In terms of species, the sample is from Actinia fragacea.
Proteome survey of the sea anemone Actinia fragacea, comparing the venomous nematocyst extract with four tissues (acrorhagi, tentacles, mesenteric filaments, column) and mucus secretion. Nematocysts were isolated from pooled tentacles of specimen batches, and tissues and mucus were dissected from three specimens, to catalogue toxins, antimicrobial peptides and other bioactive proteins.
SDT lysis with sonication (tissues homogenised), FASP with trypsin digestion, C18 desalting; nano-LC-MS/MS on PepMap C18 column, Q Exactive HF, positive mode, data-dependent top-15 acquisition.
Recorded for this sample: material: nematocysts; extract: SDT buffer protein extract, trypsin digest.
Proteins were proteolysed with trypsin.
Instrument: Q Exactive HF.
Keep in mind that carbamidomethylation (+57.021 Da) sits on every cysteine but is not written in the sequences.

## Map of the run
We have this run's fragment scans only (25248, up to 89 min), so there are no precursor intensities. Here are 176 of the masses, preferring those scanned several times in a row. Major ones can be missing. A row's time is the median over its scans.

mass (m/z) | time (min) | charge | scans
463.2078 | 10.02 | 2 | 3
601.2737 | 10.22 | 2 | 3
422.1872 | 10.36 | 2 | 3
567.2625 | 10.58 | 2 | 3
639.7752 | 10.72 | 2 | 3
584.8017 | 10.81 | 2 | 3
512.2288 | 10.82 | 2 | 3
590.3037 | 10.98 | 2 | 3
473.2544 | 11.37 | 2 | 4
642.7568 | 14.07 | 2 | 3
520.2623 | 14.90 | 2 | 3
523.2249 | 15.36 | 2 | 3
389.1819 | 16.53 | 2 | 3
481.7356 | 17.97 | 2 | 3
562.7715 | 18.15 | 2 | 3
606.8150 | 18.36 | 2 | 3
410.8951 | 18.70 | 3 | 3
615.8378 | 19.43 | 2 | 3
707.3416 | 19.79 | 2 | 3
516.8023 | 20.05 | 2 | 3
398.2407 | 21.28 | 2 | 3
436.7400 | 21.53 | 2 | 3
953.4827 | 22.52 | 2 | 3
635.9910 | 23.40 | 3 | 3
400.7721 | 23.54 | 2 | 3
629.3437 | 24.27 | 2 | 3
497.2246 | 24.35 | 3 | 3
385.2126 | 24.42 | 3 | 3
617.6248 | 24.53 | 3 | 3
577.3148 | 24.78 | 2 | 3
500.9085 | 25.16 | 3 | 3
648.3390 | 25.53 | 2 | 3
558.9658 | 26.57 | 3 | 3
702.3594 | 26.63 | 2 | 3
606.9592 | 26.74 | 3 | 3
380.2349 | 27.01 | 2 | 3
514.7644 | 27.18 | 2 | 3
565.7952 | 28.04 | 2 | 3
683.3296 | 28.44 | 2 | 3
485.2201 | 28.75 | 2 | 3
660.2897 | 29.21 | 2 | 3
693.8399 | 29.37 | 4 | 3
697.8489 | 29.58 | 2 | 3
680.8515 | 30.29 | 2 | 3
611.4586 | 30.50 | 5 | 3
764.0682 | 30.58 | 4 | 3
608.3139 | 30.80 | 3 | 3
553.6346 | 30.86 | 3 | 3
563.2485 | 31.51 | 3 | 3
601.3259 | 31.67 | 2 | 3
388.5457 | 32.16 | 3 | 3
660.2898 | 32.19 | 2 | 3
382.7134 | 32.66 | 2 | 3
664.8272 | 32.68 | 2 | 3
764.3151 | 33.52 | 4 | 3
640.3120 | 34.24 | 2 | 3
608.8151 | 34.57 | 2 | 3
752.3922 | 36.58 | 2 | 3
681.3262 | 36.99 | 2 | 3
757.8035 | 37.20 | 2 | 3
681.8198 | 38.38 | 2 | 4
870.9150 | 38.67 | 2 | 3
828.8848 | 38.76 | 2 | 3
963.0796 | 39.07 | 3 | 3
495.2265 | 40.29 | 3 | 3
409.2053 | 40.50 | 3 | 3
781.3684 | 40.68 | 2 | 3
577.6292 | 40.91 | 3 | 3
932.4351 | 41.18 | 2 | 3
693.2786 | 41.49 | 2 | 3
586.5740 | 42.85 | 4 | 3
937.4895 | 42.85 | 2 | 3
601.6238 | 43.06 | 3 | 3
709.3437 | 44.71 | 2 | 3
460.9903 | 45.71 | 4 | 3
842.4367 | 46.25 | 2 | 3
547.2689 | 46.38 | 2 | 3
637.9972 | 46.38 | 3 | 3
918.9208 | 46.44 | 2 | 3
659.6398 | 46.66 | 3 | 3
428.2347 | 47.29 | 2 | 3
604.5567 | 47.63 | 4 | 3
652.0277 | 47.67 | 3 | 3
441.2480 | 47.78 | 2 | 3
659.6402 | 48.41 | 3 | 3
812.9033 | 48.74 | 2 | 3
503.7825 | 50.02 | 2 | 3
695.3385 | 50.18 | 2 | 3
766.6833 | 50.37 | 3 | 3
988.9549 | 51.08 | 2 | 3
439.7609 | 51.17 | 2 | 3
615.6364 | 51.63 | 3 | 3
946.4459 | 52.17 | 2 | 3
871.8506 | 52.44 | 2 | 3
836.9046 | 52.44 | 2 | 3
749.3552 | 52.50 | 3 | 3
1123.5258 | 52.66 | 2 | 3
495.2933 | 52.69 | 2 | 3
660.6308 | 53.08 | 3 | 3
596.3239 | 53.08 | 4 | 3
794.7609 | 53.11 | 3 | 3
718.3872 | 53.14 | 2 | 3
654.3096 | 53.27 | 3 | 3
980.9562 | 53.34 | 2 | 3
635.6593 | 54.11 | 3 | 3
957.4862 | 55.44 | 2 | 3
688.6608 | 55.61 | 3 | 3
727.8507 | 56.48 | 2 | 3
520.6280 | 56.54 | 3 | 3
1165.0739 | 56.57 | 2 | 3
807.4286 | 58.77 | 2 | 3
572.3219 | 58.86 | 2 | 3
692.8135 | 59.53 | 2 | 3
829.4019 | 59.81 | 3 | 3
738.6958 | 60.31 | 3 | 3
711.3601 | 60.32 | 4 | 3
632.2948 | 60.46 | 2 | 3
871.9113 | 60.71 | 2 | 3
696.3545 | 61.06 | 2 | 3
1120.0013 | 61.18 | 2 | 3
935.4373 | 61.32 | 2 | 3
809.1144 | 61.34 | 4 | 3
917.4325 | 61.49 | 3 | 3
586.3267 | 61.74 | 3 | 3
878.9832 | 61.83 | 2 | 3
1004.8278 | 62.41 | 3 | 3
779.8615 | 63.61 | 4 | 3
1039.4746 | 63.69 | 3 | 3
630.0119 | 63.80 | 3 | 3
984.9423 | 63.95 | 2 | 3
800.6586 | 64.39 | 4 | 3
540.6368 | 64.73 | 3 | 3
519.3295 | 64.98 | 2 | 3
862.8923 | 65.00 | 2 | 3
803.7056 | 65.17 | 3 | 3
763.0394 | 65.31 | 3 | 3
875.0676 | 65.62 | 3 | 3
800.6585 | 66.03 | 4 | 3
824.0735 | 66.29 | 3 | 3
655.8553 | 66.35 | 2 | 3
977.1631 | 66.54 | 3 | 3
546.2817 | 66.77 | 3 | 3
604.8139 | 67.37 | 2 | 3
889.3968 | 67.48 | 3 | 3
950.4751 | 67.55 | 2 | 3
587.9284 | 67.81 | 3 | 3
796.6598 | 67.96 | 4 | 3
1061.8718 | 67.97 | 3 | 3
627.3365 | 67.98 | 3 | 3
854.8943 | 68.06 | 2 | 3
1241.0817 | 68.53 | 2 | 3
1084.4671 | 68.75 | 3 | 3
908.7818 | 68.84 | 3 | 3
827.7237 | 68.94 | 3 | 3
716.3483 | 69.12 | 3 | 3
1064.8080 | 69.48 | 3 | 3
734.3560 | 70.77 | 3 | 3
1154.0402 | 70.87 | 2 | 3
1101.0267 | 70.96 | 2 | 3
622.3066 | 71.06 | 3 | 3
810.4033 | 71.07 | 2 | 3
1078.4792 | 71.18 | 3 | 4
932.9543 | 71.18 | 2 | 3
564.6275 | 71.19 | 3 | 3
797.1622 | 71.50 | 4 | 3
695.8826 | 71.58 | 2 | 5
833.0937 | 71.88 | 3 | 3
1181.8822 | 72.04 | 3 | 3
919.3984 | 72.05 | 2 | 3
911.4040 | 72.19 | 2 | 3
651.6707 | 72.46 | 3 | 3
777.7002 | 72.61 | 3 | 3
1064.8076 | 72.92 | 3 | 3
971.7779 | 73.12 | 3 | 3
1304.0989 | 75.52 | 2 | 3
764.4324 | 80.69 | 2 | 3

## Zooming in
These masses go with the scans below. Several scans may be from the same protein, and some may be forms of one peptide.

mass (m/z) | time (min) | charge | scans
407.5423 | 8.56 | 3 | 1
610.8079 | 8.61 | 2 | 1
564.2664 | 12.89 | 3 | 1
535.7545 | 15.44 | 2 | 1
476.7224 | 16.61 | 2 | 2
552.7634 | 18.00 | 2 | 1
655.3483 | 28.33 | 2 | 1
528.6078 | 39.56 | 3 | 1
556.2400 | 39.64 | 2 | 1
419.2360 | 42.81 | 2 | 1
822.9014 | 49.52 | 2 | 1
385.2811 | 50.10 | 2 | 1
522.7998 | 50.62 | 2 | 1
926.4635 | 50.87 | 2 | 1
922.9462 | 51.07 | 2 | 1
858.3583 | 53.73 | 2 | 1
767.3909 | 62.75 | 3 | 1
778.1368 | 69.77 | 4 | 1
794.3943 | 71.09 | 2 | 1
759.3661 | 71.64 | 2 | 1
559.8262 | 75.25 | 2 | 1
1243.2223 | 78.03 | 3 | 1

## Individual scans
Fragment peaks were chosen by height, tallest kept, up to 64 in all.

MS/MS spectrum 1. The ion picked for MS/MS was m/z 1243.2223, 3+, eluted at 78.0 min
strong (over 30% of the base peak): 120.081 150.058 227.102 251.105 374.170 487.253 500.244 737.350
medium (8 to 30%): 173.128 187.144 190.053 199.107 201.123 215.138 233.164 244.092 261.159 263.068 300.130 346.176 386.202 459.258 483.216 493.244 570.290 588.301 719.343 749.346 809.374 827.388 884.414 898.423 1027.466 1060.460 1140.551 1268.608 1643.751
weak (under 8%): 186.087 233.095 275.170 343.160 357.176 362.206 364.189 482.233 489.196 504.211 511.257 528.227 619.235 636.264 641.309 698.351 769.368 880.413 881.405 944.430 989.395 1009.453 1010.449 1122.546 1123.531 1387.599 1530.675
Identified fragments:
120.081: imm(F)
150.058: y1
173.128: a2
186.087: internal-GQ
187.144: internal-TI-CO
199.107: internal-PT
201.123: b2
215.138: internal-TI
227.102: internal-PE
233.095: y2-H2O
233.164: internal-FL-CO
244.092: internal-QD
251.105: y2
261.159: internal-FL
263.068: internal-DM(+15.99)
300.130: internal-GQN
343.160: internal-NEV
346.176: y3-H2O
357.176: internal-LQD
362.206: internal-FLT
364.189: y3
374.170: internal-FPE
386.202: b4
482.233: b5-H2O
483.216: b5-NH3
487.253: internal-PEFL
489.196: internal-DFPE
493.244: y4-H2O
500.244: b5
504.211: internal-LQDM(+15.99)
511.257: y4
528.227: internal-PTEAE
588.301: internal-PEFLT
641.309: internal-PTEAEL
698.351: b7
719.343: y6-H2O
737.350: y6
809.374: b8-H2O
827.388: b8
880.413: b9-H2O
881.405: b9-NH3
884.414: y7
898.423: b9
1009.453: b10-H2O
1010.449: b10-H2O iso1
1027.466: b10
1122.546: b11-H2O
1123.531: b11-NH3
1140.551: b11
1268.608: b12
1530.675: b14
1643.751: b15
Sequences that fit:
* SLGQNPTEAELQDM(+15.99)INEVDADGNGTIDFPEFLTM: 0.99
From: Calmodulin-like protein 12 (LOC116309061, A0A6P8J6M5, Actinia tenebrosa)

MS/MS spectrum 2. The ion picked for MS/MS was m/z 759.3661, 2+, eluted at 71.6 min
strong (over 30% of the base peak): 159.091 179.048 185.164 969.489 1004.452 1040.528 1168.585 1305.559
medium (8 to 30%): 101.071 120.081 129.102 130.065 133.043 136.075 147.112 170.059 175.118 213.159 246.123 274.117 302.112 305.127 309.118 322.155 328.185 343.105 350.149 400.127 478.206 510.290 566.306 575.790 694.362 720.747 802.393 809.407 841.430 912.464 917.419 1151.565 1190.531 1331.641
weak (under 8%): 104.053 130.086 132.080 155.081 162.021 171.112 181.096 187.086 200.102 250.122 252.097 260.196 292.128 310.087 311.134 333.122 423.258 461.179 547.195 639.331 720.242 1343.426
Identified fragments:
101.071: imm(Q)
120.081: imm(F)
136.075: imm(Y)
159.091: imm(W)
175.118: y1
200.102: internal-AGA
322.155: a2
350.149: b2
461.179: b3-NH3
478.206: b3
566.306: y4
694.362: y5
841.430: y6
912.464: y7
969.489: y8
1040.528: y9
1151.565: y10-NH3
1168.585: y10
1331.641: y11
Sequences that fit:
* WYQAGAFQPFFR: 0.90
From: Neutral alpha-glucosidase AB (LOC116288965, A0A6P8HGI2, Actinia tenebrosa)

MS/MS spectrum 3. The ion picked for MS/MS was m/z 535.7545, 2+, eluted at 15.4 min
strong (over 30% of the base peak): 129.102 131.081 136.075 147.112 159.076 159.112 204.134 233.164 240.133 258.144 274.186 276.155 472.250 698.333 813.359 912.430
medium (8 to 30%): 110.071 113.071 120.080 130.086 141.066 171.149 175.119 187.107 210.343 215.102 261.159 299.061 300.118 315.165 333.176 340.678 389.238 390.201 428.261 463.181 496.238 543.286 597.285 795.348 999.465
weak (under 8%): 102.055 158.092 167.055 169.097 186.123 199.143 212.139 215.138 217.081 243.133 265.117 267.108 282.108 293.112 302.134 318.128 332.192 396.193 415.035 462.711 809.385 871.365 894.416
Identified fragments:
102.055: imm(E)
129.102: y1-H2O
130.086: y1-NH3
131.081: a2
136.075: imm(Y)
141.066: b2-H2O
147.112: y1
159.076: b2
186.123: y2-H2O
187.107: y2-NH3
204.134: y2
215.102: internal-VD
217.081: internal-DT
240.133: b3-H2O
258.144: b3
265.117: internal-TY
293.112: internal-YE
300.118: internal-DTT-H2O
302.134: internal-SVD
315.165: y3-H2O
318.128: internal-DTT
333.176: y3
496.238: y4
597.285: y5
698.333: y6
795.348: y7-H2O
813.359: y7
894.416: y8-H2O
912.430: y8
999.465: y9
Sequences that fit:
* ASVDTTYEGK: 0.99
From: Uncharacterized protein LOC116293448 isoform X1 (LOC116293448, A0A6P8HLX4, Actinia tenebrosa)

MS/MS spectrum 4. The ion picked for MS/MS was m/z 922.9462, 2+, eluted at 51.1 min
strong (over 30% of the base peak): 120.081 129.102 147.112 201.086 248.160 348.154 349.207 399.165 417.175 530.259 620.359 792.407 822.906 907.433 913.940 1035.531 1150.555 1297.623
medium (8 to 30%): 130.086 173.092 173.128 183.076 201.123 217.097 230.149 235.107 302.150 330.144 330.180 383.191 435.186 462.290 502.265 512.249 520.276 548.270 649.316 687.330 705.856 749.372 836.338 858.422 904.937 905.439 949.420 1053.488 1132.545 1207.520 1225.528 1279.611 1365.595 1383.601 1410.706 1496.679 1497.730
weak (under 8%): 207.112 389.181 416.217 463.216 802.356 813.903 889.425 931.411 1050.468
Identified fragments:
120.081: imm(F)
129.102: y1-H2O
130.086: y1-NH3
147.112: y1
173.092: a2
173.128: internal-SL-CO
183.076: b2-H2O
201.086: b2
201.123: internal-SL
207.112: internal-FS-CO
217.097: internal-FS-H2O
230.149: y2-H2O
235.107: internal-FS
248.160: y2
330.144: b3-H2O
348.154: b3
349.207: y3
417.175: b4-H2O
435.186: b4
462.290: y4
463.216: internal-SLFD
520.276: a5
530.259: b5-H2O
548.270: b5
620.359: y6
649.316: y12++
705.856: y13++
749.372: y14++
792.407: y8
813.903: y15-H2O++
822.906: y15++
858.422: y16++
889.425: y9-H2O
907.433: y9
913.940: prec-H2O++
1035.531: y10
1053.488: b9
1132.545: y11-H2O
1150.555: y11
1207.520: b11-H2O
1225.528: b11
1279.611: y12-H2O
1297.623: y12
1365.595: b13-H2O
1383.601: b13
1410.706: y13
1496.679: b14
1497.730: y14
Sequences that fit:
* EAFSLFDKDGDGTITTK: 0.99
From: Calmodulin-like protein 12 (LOC116309061, A0A6P8J6M5, Actinia tenebrosa)

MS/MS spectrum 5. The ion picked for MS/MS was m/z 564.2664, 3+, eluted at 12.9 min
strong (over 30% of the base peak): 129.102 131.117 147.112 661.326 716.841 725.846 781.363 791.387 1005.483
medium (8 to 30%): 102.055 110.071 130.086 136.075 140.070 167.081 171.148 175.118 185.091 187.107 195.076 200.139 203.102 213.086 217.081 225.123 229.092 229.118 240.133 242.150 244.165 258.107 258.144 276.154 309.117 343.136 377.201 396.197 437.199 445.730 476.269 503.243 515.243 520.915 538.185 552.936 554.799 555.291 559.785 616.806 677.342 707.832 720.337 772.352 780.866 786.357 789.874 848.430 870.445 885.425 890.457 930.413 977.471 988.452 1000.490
Identified fragments:
102.055: a1
129.102: y1-H2O
130.086: y1-NH3
147.112: y1
203.102: a2
213.086: b2-H2O
258.144: y2-H2O
276.154: y2
343.136: internal-NNN
377.201: y3
396.197: y7++
445.730: y8++
503.243: y9++
559.785: y10++
616.806: y11++
677.342: y6
791.387: y7
890.457: y8
988.452: y9-NH3
1005.483: y9
Sequences that fit:
* ETNNNIDVNGDKTEK: 0.99
From: Serine/arginine-rich splicing factor 2 (LOC116296548, A0A6P8I620, Actinia tenebrosa)
Looks chimeric with: LQESEKEKEDLSEK (3+), giving b2 242.150, y4 476.269, y6 720.337, y7 848.430, y8 977.471

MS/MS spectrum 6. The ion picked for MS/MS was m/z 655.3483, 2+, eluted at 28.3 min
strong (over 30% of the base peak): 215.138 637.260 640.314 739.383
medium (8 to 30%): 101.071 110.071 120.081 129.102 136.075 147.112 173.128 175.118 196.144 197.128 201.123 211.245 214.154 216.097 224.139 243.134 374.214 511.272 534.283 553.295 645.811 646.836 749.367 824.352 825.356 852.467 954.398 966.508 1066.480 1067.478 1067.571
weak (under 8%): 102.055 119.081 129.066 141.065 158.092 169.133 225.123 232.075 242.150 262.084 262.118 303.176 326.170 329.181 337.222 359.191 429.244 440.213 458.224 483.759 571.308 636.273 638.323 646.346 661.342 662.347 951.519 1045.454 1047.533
Identified fragments: no ion series assigned
Sequences that fit: no peptide assigned

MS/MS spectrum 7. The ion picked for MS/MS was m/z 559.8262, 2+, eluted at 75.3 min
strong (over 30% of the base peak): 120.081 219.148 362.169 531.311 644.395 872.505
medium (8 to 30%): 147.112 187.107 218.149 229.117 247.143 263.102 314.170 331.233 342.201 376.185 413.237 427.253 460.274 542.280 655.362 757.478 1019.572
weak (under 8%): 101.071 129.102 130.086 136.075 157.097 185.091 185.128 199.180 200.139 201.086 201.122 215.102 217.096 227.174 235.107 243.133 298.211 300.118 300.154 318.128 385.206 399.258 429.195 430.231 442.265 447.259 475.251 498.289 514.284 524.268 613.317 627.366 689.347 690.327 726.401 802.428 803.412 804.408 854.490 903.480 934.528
Identified fragments:
120.081: imm(F)
129.102: y1-H2O
130.086: y1-NH3
147.112: y1
185.128: internal-LA
199.180: internal-LL-CO
200.139: y2-H2O
201.086: internal-AE
201.122: y2-NH3
218.149: y2
219.148: a2
227.174: internal-LL
229.117: internal-DL
235.107: internal-FD-CO
243.133: internal-EL
247.143: b2
263.102: internal-FD
298.211: internal-LLA
314.170: internal-LAE
331.233: y3
342.201: internal-DLL
362.169: b3
376.185: internal-FDL
385.206: internal-AELA
413.237: internal-DLLA
427.253: internal-LLAE
442.265: y4-H2O
447.259: a4
460.274: y4
475.251: b4
514.284: y5-NH3
531.311: y5
627.366: y6-NH3
644.395: y6
757.478: y7
854.490: y8-H2O
872.505: y8
1019.572: y9
Sequences that fit:
* VFDLLAELAK: 0.99
From: Rap1 GTPase-GDP dissociation stimulator 1-like isoform X1 (LOC116288099, A0A6P8HDP8, Actinia tenebrosa)

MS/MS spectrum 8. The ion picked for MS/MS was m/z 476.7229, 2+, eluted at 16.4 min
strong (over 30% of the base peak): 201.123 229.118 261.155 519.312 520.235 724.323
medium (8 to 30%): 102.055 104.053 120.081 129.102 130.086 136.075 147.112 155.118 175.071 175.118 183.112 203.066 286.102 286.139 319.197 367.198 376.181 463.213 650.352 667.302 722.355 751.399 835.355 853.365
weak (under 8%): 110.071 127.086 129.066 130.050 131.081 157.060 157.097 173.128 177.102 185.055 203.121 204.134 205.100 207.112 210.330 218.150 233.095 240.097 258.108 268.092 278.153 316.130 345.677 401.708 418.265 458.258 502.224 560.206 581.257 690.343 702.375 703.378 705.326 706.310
Identified fragments:
102.055: a1
120.081: imm(F)
129.102: y1-H2O
130.086: y1-NH3
147.112: y1
157.097: internal-VG
201.123: a2
229.118: b2
286.139: b3
502.224: b5-H2O
520.235: b5
667.302: y6
706.310: y7-H2O
724.323: y7
Sequences that fit:
* EVGFSNGDK: 0.55
* VEGFSNGDK: 0.40
The order of two neighbouring residues is in doubt.
From: Regulator of G-protein signaling 22-like (LOC116288076, A0A6P8H2P3, Actinia tenebrosa), if the peptide is right

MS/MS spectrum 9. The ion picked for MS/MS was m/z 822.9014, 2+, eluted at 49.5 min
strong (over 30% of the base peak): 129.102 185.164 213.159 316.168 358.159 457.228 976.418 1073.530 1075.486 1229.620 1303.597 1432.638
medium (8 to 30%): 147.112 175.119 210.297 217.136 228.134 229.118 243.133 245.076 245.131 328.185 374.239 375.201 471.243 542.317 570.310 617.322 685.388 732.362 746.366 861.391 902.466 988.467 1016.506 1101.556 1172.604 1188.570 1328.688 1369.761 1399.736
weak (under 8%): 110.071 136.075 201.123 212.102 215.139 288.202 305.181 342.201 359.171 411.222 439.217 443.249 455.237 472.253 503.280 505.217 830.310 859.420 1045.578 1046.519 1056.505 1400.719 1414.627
Identified fragments:
129.102: y1-H2O
147.112: y1
185.164: a2
201.123: internal-DL-CO
213.159: b2
215.139: internal-LE-CO
228.134: internal-NI
229.118: internal-DL
243.133: internal-LE
245.076: internal-ED
328.185: internal-DLV
342.201: b3
358.159: internal-LED
374.239: y3
439.217: b4-H2O
457.228: b4
471.243: internal-LEDL
503.280: y4
542.317: a5
570.310: b5
617.322: y5
746.366: y6
861.391: y7
976.418: y8
1075.486: y9
1188.570: y10
1303.597: y11
1414.627: y12-H2O
1432.638: y12
Sequences that fit:
* VLEDLVDDENENIK: 0.99
From: Rap1 GTPase-GDP dissociation stimulator 1-like isoform X1 (LOC116288099, A0A6P8HDP8, Actinia tenebrosa)

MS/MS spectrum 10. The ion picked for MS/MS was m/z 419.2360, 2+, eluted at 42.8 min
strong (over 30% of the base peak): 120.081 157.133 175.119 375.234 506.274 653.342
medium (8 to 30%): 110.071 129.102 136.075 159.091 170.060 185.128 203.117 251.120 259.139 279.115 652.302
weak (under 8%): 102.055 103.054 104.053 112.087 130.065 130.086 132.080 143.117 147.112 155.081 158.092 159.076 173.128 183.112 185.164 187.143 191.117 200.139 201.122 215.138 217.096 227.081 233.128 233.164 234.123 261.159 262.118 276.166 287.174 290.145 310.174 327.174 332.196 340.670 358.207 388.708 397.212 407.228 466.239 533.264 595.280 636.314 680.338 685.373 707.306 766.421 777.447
Identified fragments:
104.053: imm(M)
112.087: imm(R-NH3)
120.081: imm(F)
157.133: a2
158.092: y1-NH3
173.128: internal-VT-CO
175.119: y1
183.112: internal-VT-H2O
185.128: b2
201.122: internal-VT
233.164: internal-LF-CO
251.120: internal-FM-CO
259.139: y2-NH3
261.159: internal-LF
276.166: y2
279.115: internal-FM
327.174: y5++
332.196: b3
358.207: y3-NH3
375.234: y3
506.274: y4
636.314: y5-NH3
653.342: y5
766.421: y6
Sequences that fit:
* ALFMVTR: 0.99
From: Rap1 GTPase-GDP dissociation stimulator 1-like isoform X1 (LOC116288099, A0A6P8HDP8, Actinia tenebrosa)

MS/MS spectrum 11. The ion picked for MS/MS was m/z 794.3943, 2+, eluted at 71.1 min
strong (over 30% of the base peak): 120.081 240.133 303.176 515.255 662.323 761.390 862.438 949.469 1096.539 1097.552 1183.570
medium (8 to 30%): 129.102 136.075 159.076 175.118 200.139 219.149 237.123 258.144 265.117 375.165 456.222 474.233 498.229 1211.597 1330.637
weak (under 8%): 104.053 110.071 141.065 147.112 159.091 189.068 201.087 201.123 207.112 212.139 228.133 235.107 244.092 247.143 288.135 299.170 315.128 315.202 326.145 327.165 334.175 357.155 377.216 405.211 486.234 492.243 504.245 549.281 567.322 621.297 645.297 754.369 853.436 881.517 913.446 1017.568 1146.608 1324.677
Identified fragments:
120.081: imm(F)
141.065: b2-H2O
159.076: b2
175.118: y1
201.123: internal-TV
207.112: internal-FS-CO
219.149: internal-VF-CO
235.107: internal-FS
240.133: b3-H2O
244.092: internal-DQ
247.143: internal-VF
258.144: b3
303.176: y2
334.175: internal-VFS
377.216: a4
405.211: b4
474.233: b5-H2O
492.243: b5
498.229: y4-NH3
515.255: y4
621.297: b6-H2O
645.297: y5-NH3
662.323: y5
761.390: y6
862.438: y7
949.469: y8
1096.539: y9
1097.552: y9 iso1
1183.570: y10
1330.637: y11
Sequences that fit:
* GTVFSFSTVFPDQR: 0.99
From: 18 kDa Sin3-associated polypeptide (LOC116308067, A0A6P8J3V7, Actinia tenebrosa)

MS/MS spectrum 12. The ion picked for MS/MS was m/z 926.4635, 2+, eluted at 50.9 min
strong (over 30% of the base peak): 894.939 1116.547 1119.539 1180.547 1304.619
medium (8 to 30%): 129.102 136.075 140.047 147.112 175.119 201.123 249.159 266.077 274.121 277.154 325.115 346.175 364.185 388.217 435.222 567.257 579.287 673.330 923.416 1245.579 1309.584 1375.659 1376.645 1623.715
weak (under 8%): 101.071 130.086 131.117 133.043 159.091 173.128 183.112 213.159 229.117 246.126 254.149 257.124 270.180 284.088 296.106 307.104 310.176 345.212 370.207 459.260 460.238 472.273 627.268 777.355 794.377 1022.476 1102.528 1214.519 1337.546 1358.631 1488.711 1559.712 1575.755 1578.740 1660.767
Identified fragments:
101.071: imm(Q)
136.075: imm(Y)
175.119: y1
249.159: a2
257.124: internal-AGQ
277.154: b2
346.175: b3-H2O
364.185: b3
370.207: internal-IAGQ
435.222: internal-YSIA
459.260: b4-H2O
579.287: y4
923.416: y7
1022.476: y8
1119.539: y9
1304.619: y11
1358.631: y12-NH3
1375.659: y12
1575.755: y14
1660.767: b15-NH3
Sequences that fit:
* IYSIAGQPVTQDEFQR: 0.99
From: Calcium uptake protein 3, mitochondrial-like (LOC116290651, A0A6P8HAU7, Actinia tenebrosa)
Looks chimeric with: KTAGWEPCVEM(+15.99)LYPR (2+), giving b6 673.330, y9 1180.547, y10 1309.584, y13 1623.715

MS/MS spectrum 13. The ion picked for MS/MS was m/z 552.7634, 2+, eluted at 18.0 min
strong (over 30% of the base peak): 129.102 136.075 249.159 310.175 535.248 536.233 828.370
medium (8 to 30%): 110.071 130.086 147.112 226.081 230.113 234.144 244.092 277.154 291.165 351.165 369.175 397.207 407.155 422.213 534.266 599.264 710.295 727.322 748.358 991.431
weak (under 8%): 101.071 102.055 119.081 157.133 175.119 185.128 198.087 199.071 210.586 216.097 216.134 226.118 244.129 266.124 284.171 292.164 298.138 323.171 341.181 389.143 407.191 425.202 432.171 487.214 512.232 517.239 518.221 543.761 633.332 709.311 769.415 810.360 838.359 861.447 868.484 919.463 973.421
Identified fragments:
101.071: imm(Q)
129.102: y1-H2O
130.086: y1-NH3
136.075: imm(Y)
147.112: y1
198.087: internal-QS-H2O
216.097: internal-QS
216.134: y2-H2O
230.113: internal-TQ
234.144: y2
249.159: a2
277.154: b2
397.207: y3
432.171: internal-TQSD
487.214: y8-H2O++
512.232: y4
543.761: prec-H2O++
599.264: y5
709.311: y6-H2O
710.295: y6-NH3
727.322: y6
810.360: y7-H2O
828.370: y7
973.421: y8-H2O
991.431: y8
Sequences that fit:
* LYTQSDYSK: 0.99
From: Cytochrome c oxidase subunit NDUFA4-like (LOC116300047, A0A6P8I9G1, Actinia tenebrosa)

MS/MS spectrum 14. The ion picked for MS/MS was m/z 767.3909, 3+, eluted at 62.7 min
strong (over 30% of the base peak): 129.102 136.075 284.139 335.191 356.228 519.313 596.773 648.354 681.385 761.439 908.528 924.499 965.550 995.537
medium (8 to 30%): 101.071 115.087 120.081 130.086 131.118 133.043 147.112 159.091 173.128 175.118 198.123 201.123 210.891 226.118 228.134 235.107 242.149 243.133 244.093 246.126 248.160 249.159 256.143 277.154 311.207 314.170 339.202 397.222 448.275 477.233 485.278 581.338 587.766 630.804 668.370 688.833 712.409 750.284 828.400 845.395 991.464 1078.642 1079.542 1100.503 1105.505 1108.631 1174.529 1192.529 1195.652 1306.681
Identified fragments:
101.071: imm(Q)
129.102: y1-H2O
130.086: y1-NH3
133.043: imm(C(cam))
136.075: imm(Y)
147.112: y1
173.128: internal-SL-CO
198.123: internal-PQ-CO
201.123: internal-SL
226.118: internal-PQ
228.134: internal-LN
235.107: internal-AY
243.133: internal-LE
248.160: y2
249.159: internal-YL-CO
277.154: internal-YL
314.170: internal-LEA
335.191: y3
339.202: b3-NH3
356.228: b3
448.275: y4
477.233: internal-AYLE
519.313: y5
581.338: b5
587.766: b10-H2O++
596.773: b10++
648.354: y6
668.370: b6
688.833: b12++
750.284: internal-PQSCYN
761.439: y7
828.400: b7
924.499: y8
991.464: b8
995.537: y9
1105.505: b9
1108.631: y10
1174.529: b10-H2O
1192.529: b10
1195.652: y11
Sequences that fit:
* KLNPQSCYNSLAYLEALSTK: 0.99
From: Rap1 GTPase-GDP dissociation stimulator 1-like isoform X1 (LOC116288099, A0A6P8HDP8, Actinia tenebrosa)

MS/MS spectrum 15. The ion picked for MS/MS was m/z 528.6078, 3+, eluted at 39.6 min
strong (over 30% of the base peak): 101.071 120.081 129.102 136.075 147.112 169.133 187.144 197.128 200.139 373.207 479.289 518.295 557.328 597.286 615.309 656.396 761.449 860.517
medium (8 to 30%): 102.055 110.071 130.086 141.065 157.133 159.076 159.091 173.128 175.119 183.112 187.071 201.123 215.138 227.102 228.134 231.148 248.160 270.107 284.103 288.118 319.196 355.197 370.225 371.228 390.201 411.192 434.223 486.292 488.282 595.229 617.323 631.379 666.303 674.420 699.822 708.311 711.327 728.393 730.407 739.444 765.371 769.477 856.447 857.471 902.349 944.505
Identified fragments:
101.071: imm(Q)
102.055: imm(E)
120.081: imm(F)
129.102: y1-H2O
130.086: y1-NH3
136.075: imm(Y)
147.112: y1
248.160: y2
270.107: internal-DAT-H2O
288.118: internal-DAT
319.196: y3
371.228: b3
390.201: internal-LEF
411.192: y7-H2O++
434.223: y4
518.295: b4
597.286: y5
631.379: b5
711.327: y6
728.393: b6-NH3
856.447: b7-NH3
Sequences that fit:
* KLEFLNQNYDATK: 0.99
From: Rap1 GTPase-GDP dissociation stimulator 1-like isoform X1 (LOC116288099, A0A6P8HDP8, Actinia tenebrosa)

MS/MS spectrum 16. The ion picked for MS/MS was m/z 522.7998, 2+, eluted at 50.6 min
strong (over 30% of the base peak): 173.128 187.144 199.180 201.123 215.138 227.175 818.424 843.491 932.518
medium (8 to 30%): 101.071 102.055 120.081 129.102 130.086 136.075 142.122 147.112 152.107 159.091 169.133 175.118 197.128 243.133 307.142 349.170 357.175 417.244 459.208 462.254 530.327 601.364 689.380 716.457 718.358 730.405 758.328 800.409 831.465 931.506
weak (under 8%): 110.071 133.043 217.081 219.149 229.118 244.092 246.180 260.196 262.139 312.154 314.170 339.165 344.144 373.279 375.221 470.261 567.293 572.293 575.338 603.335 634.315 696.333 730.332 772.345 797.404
Identified fragments:
101.071: imm(Q)
102.055: imm(E)
129.102: y1-H2O
130.086: y1-NH3
147.112: y1
199.180: a2
227.175: b2
357.175: internal-LQD
375.221: y3
470.261: b4
575.338: y5
800.409: y7-H2O
818.424: y7
931.506: y8
Sequences that fit:
* ILQDSLVEK: 0.80
* something unlisted: 0.20
From: Uncharacterized protein LOC116294258 (LOC116294258, A0A6P8HYH9, Actinia tenebrosa), if the peptide is right
Looks chimeric with: TVLEALGNVK (2+), giving b2 201.123, y2 246.180, y4 417.244, y5 530.327, y6 601.364, y7 730.405, y8 843.491

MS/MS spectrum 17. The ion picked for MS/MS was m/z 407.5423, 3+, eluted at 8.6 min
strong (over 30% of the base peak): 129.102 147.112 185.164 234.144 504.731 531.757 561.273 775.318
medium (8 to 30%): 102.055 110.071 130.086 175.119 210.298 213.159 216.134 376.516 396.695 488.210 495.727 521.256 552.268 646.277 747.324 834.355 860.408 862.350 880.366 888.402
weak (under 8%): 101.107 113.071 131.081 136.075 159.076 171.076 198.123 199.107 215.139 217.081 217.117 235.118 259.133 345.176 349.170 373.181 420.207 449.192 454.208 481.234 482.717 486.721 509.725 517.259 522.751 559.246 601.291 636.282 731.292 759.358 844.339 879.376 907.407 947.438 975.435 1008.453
Identified fragments:
101.107: imm(K)
102.055: imm(E)
129.102: y1-H2O
130.086: y1-NH3
131.081: internal-TG-CO
147.112: y1
159.076: internal-TG
185.164: a2
213.159: b2
215.139: internal-IT
216.134: y2-H2O
217.081: internal-TD
217.117: y2-NH3
234.144: y2
345.176: y3-H2O
373.181: internal-TDR
396.695: y7++
420.207: y4
454.208: y8++
488.210: internal-TDRD
495.727: y9-H2O++
504.731: y9++
521.256: y5
552.268: y10-H2O++
561.273: y10++
636.282: y6
907.407: y8
1008.453: y9
Sequences that fit:
* VITDRDTGESK: 0.99
From: Serine/arginine-rich splicing factor 2 (LOC116296548, A0A6P8I620, Actinia tenebrosa)

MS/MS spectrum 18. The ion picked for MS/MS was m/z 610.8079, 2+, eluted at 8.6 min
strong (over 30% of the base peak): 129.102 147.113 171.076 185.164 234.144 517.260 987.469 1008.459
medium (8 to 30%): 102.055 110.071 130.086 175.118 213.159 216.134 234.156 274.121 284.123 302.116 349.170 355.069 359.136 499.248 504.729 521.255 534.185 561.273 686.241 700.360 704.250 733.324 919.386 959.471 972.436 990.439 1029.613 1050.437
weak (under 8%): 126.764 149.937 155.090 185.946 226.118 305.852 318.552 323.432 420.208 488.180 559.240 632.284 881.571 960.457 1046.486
The same neutral mass as scan 17, at another charge and at about the same time. Shared peaks include that scan's b2, y1, y2, y4, y5, y9, y9++ and y10++.
Identified fragments:
102.055: imm(E)
129.102: y1-H2O
130.086: y1-NH3
147.113: y1
185.164: a2
213.159: b2
216.134: y2-H2O
234.144: y2
420.208: y4
504.729: y9++
521.255: y5
561.273: y10++
700.360: b6
959.471: a9
987.469: b9
990.439: y9-H2O
1008.459: y9
Sequences that fit:
* VITDRDTGESK: 0.99
From: Serine/arginine-rich splicing factor 2 (LOC116296548, A0A6P8I620, Actinia tenebrosa)

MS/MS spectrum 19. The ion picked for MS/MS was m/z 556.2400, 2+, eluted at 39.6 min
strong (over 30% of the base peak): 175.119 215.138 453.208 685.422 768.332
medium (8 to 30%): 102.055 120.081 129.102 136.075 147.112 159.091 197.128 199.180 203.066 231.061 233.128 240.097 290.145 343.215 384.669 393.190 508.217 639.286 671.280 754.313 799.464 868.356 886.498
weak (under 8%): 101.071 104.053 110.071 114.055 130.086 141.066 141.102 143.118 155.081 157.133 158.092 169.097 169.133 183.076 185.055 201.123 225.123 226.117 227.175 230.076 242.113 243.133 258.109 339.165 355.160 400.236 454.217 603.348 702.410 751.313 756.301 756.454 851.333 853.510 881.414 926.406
Identified fragments:
104.053: imm(M)
136.075: imm(Y)
158.092: y1-NH3
175.119: y1
203.066: a2
231.061: b2
384.669: y6++
393.190: y3
508.217: y4
671.280: y5
751.313: y6-NH3
768.332: y6
881.414: y7
Sequences that fit:
* DDLPYDSMR: 0.99
From: Prolactin-releasing peptide receptor-like (LOC116299813, A0A6P8IDL1, Actinia tenebrosa)

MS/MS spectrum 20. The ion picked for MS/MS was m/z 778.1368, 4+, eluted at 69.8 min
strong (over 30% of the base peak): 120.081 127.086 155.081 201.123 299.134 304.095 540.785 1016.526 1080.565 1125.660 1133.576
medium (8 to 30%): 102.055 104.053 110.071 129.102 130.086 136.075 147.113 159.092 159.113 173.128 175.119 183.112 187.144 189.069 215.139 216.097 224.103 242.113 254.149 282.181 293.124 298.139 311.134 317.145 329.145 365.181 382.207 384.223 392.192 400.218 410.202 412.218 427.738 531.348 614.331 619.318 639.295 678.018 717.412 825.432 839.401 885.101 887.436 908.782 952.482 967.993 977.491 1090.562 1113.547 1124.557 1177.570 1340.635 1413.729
Identified fragments:
102.055: imm(E)
104.053: imm(M)
110.071: imm(H)
120.081: imm(F)
127.086: a2
129.102: y1-H2O
130.086: y1-NH3
136.075: imm(Y)
147.113: y1
155.081: b2
173.128: internal-IS-CO
183.112: internal-IS-H2O
189.069: internal-GM
201.123: internal-IS
224.103: b3-H2O
242.113: b3
254.149: internal-PGV
304.095: internal-GMD
311.134: b4-H2O
329.145: b4
410.202: b5-H2O
427.738: y8++
531.348: y5
540.785: y10++
619.318: internal-PGVEHV
678.018: y19+++
717.412: y7
825.432: y15++
967.993: y18++
1016.526: y19++
1080.565: y10
1133.576: y21++
1413.729: y13
Sequences that fit:
* GPSSVGMDISFPGVEHVYGIPEHADSLALK: 0.90
From: Neutral alpha-glucosidase AB (LOC116288965, A0A6P8HGI2, Actinia tenebrosa)

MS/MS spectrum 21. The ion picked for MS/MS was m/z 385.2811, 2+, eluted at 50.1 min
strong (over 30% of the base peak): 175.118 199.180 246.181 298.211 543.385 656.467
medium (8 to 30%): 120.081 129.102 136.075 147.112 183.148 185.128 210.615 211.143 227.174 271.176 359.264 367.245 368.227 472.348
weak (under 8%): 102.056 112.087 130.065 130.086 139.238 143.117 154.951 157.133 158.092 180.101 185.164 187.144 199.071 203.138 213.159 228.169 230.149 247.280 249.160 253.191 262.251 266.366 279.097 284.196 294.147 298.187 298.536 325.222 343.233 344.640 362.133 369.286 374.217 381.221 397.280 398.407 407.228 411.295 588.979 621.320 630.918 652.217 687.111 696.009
Identified fragments:
129.102: y1-H2O
130.086: y1-NH3
147.112: y1
157.133: internal-LA-CO
185.128: internal-LA
185.164: internal-IV-CO
199.180: a2
213.159: internal-IV
227.174: b2
228.169: y2-H2O
246.181: y2
298.211: b3
359.264: y3
397.280: internal-ALIV
411.295: b4
472.348: y4
543.385: y5
656.467: y6
Sequences that fit:
* LLALIVK: 0.95
From: Rap1 GTPase-GDP dissociation stimulator 1-like isoform X1 (LOC116288099, A0A6P8HDP8, Actinia tenebrosa)

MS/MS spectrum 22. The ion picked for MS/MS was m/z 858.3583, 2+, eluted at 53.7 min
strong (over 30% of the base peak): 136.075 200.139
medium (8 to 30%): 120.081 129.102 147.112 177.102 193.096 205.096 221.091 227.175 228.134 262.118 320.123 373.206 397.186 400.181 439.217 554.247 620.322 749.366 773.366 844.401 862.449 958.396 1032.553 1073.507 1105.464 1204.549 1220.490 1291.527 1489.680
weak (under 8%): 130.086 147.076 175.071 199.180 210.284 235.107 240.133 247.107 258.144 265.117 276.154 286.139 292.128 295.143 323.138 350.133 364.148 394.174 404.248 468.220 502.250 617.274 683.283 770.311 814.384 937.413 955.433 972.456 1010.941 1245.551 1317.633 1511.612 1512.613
Identified fragments:
120.081: imm(F)
129.102: y1-H2O
130.086: y1-NH3
136.075: imm(Y)
147.076: internal-SS-CO
147.112: y1
175.071: internal-SS
177.102: a2
193.096: internal-GY-CO
205.096: b2
221.091: internal-GY
235.107: internal-YA
258.144: y2-H2O
262.118: b3
276.154: y2
292.128: internal-GYA
350.133: internal-YAD
364.148: internal-DFT
439.217: y3
554.247: y4
683.283: y5
770.311: y6
958.396: y8
1105.464: y9
1220.490: y10
1291.527: y11
1511.612: y13
1512.613: y13 iso1
Sequences that fit:
* GFGYADFTSSEDYEK: 0.99
From: Serine/arginine-rich splicing factor 2 (LOC116296548, A0A6P8I620, Actinia tenebrosa)

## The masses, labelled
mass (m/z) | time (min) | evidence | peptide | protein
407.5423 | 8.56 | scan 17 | VITDRDTGESK | Serine/arginine-rich splicing factor 2 (A0A6P8I620)
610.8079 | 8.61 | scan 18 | VITDRDTGESK | Serine/arginine-rich splicing factor 2 (A0A6P8I620)
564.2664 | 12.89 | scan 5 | ETNNNIDVNGDKTEK | Serine/arginine-rich splicing factor 2 (A0A6P8I620)
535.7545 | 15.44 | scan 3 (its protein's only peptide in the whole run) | ASVDTTYEGK | Uncharacterized protein LOC116293448 isoform X1 (A0A6P8HLX4) (rests on one peptide)
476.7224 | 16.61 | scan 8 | EVGFSNGDK (uncertain) | Regulator of G-protein signaling 22-like (A0A6P8H2P3), if the peptide is right
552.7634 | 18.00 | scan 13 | LYTQSDYSK | Cytochrome c oxidase subunit NDUFA4-like (A0A6P8I9G1)
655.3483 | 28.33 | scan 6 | unassigned | -
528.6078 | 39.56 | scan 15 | KLEFLNQNYDATK | Rap1 GTPase-GDP dissociation stimulator 1-like isoform X1 (A0A6P8HDP8)
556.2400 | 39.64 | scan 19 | DDLPYDSMR | Prolactin-releasing peptide receptor-like (A0A6P8IDL1)
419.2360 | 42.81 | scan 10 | ALFMVTR | Rap1 GTPase-GDP dissociation stimulator 1-like isoform X1 (A0A6P8HDP8)
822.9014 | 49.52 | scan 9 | VLEDLVDDENENIK | Rap1 GTPase-GDP dissociation stimulator 1-like isoform X1 (A0A6P8HDP8)
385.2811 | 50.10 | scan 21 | LLALIVK | Rap1 GTPase-GDP dissociation stimulator 1-like isoform X1 (A0A6P8HDP8)
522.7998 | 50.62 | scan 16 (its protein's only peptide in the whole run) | ILQDSLVEK (uncertain) | Uncharacterized protein LOC116294258 (A0A6P8HYH9), if the peptide is right (rests on one peptide)
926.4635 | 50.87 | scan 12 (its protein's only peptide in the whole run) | IYSIAGQPVTQDEFQR | Calcium uptake protein 3, mitochondrial-like (A0A6P8HAU7) (rests on one peptide)
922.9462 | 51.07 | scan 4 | EAFSLFDKDGDGTITTK | Calmodulin-like protein 12 (A0A6P8J6M5)
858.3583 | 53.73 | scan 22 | GFGYADFTSSEDYEK | Serine/arginine-rich splicing factor 2 (A0A6P8I620)
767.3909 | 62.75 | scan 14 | KLNPQSCYNSLAYLEALSTK | Rap1 GTPase-GDP dissociation stimulator 1-like isoform X1 (A0A6P8HDP8)
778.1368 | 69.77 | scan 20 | GPSSVGMDISFPGVEHVYGIPEHADSLALK | Neutral alpha-glucosidase AB (A0A6P8HGI2)
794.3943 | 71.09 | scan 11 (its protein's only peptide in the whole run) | GTVFSFSTVFPDQR | 18 kDa Sin3-associated polypeptide (A0A6P8J3V7) (rests on one peptide)
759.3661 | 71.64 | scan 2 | WYQAGAFQPFFR | Neutral alpha-glucosidase AB (A0A6P8HGI2)
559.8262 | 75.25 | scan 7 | VFDLLAELAK | Rap1 GTPase-GDP dissociation stimulator 1-like isoform X1 (A0A6P8HDP8)
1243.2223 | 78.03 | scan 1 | SLGQNPTEAELQDM(+15.99)INEVDADGNGTIDFPEFLTM | Calmodulin-like protein 12 (A0A6P8J6M5)

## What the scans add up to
- Scans 1 and 4: 2 peptides of Calmodulin-like protein 12 (LOC116309061, A0A6P8J6M5, Actinia tenebrosa). These scans cover residues 15-31 and 337-370 of its 447 residues.
- Scans 2 and 20: 2 peptides of Neutral alpha-glucosidase AB (LOC116288965, A0A6P8HGI2, Actinia tenebrosa). These scans cover residues 90-119 and 502-513 of its 783 residues.
- Scans 5, 17, 18 and 22: 3 peptides of Serine/arginine-rich splicing factor 2 (LOC116296548, A0A6P8I620, Actinia tenebrosa). These scans cover residues 23-37, 455-469 and 550-560 of its 655 residues.
- Scans 7, 9, 10, 14, 15 and 21: 6 peptides of Rap1 GTPase-GDP dissociation stimulator 1-like isoform X1 (LOC116288099, A0A6P8HDP8, Actinia tenebrosa). These scans cover residues 69-78, 140-152, 486-492, 563-582, 597-610 and 613-619 of its 628 residues.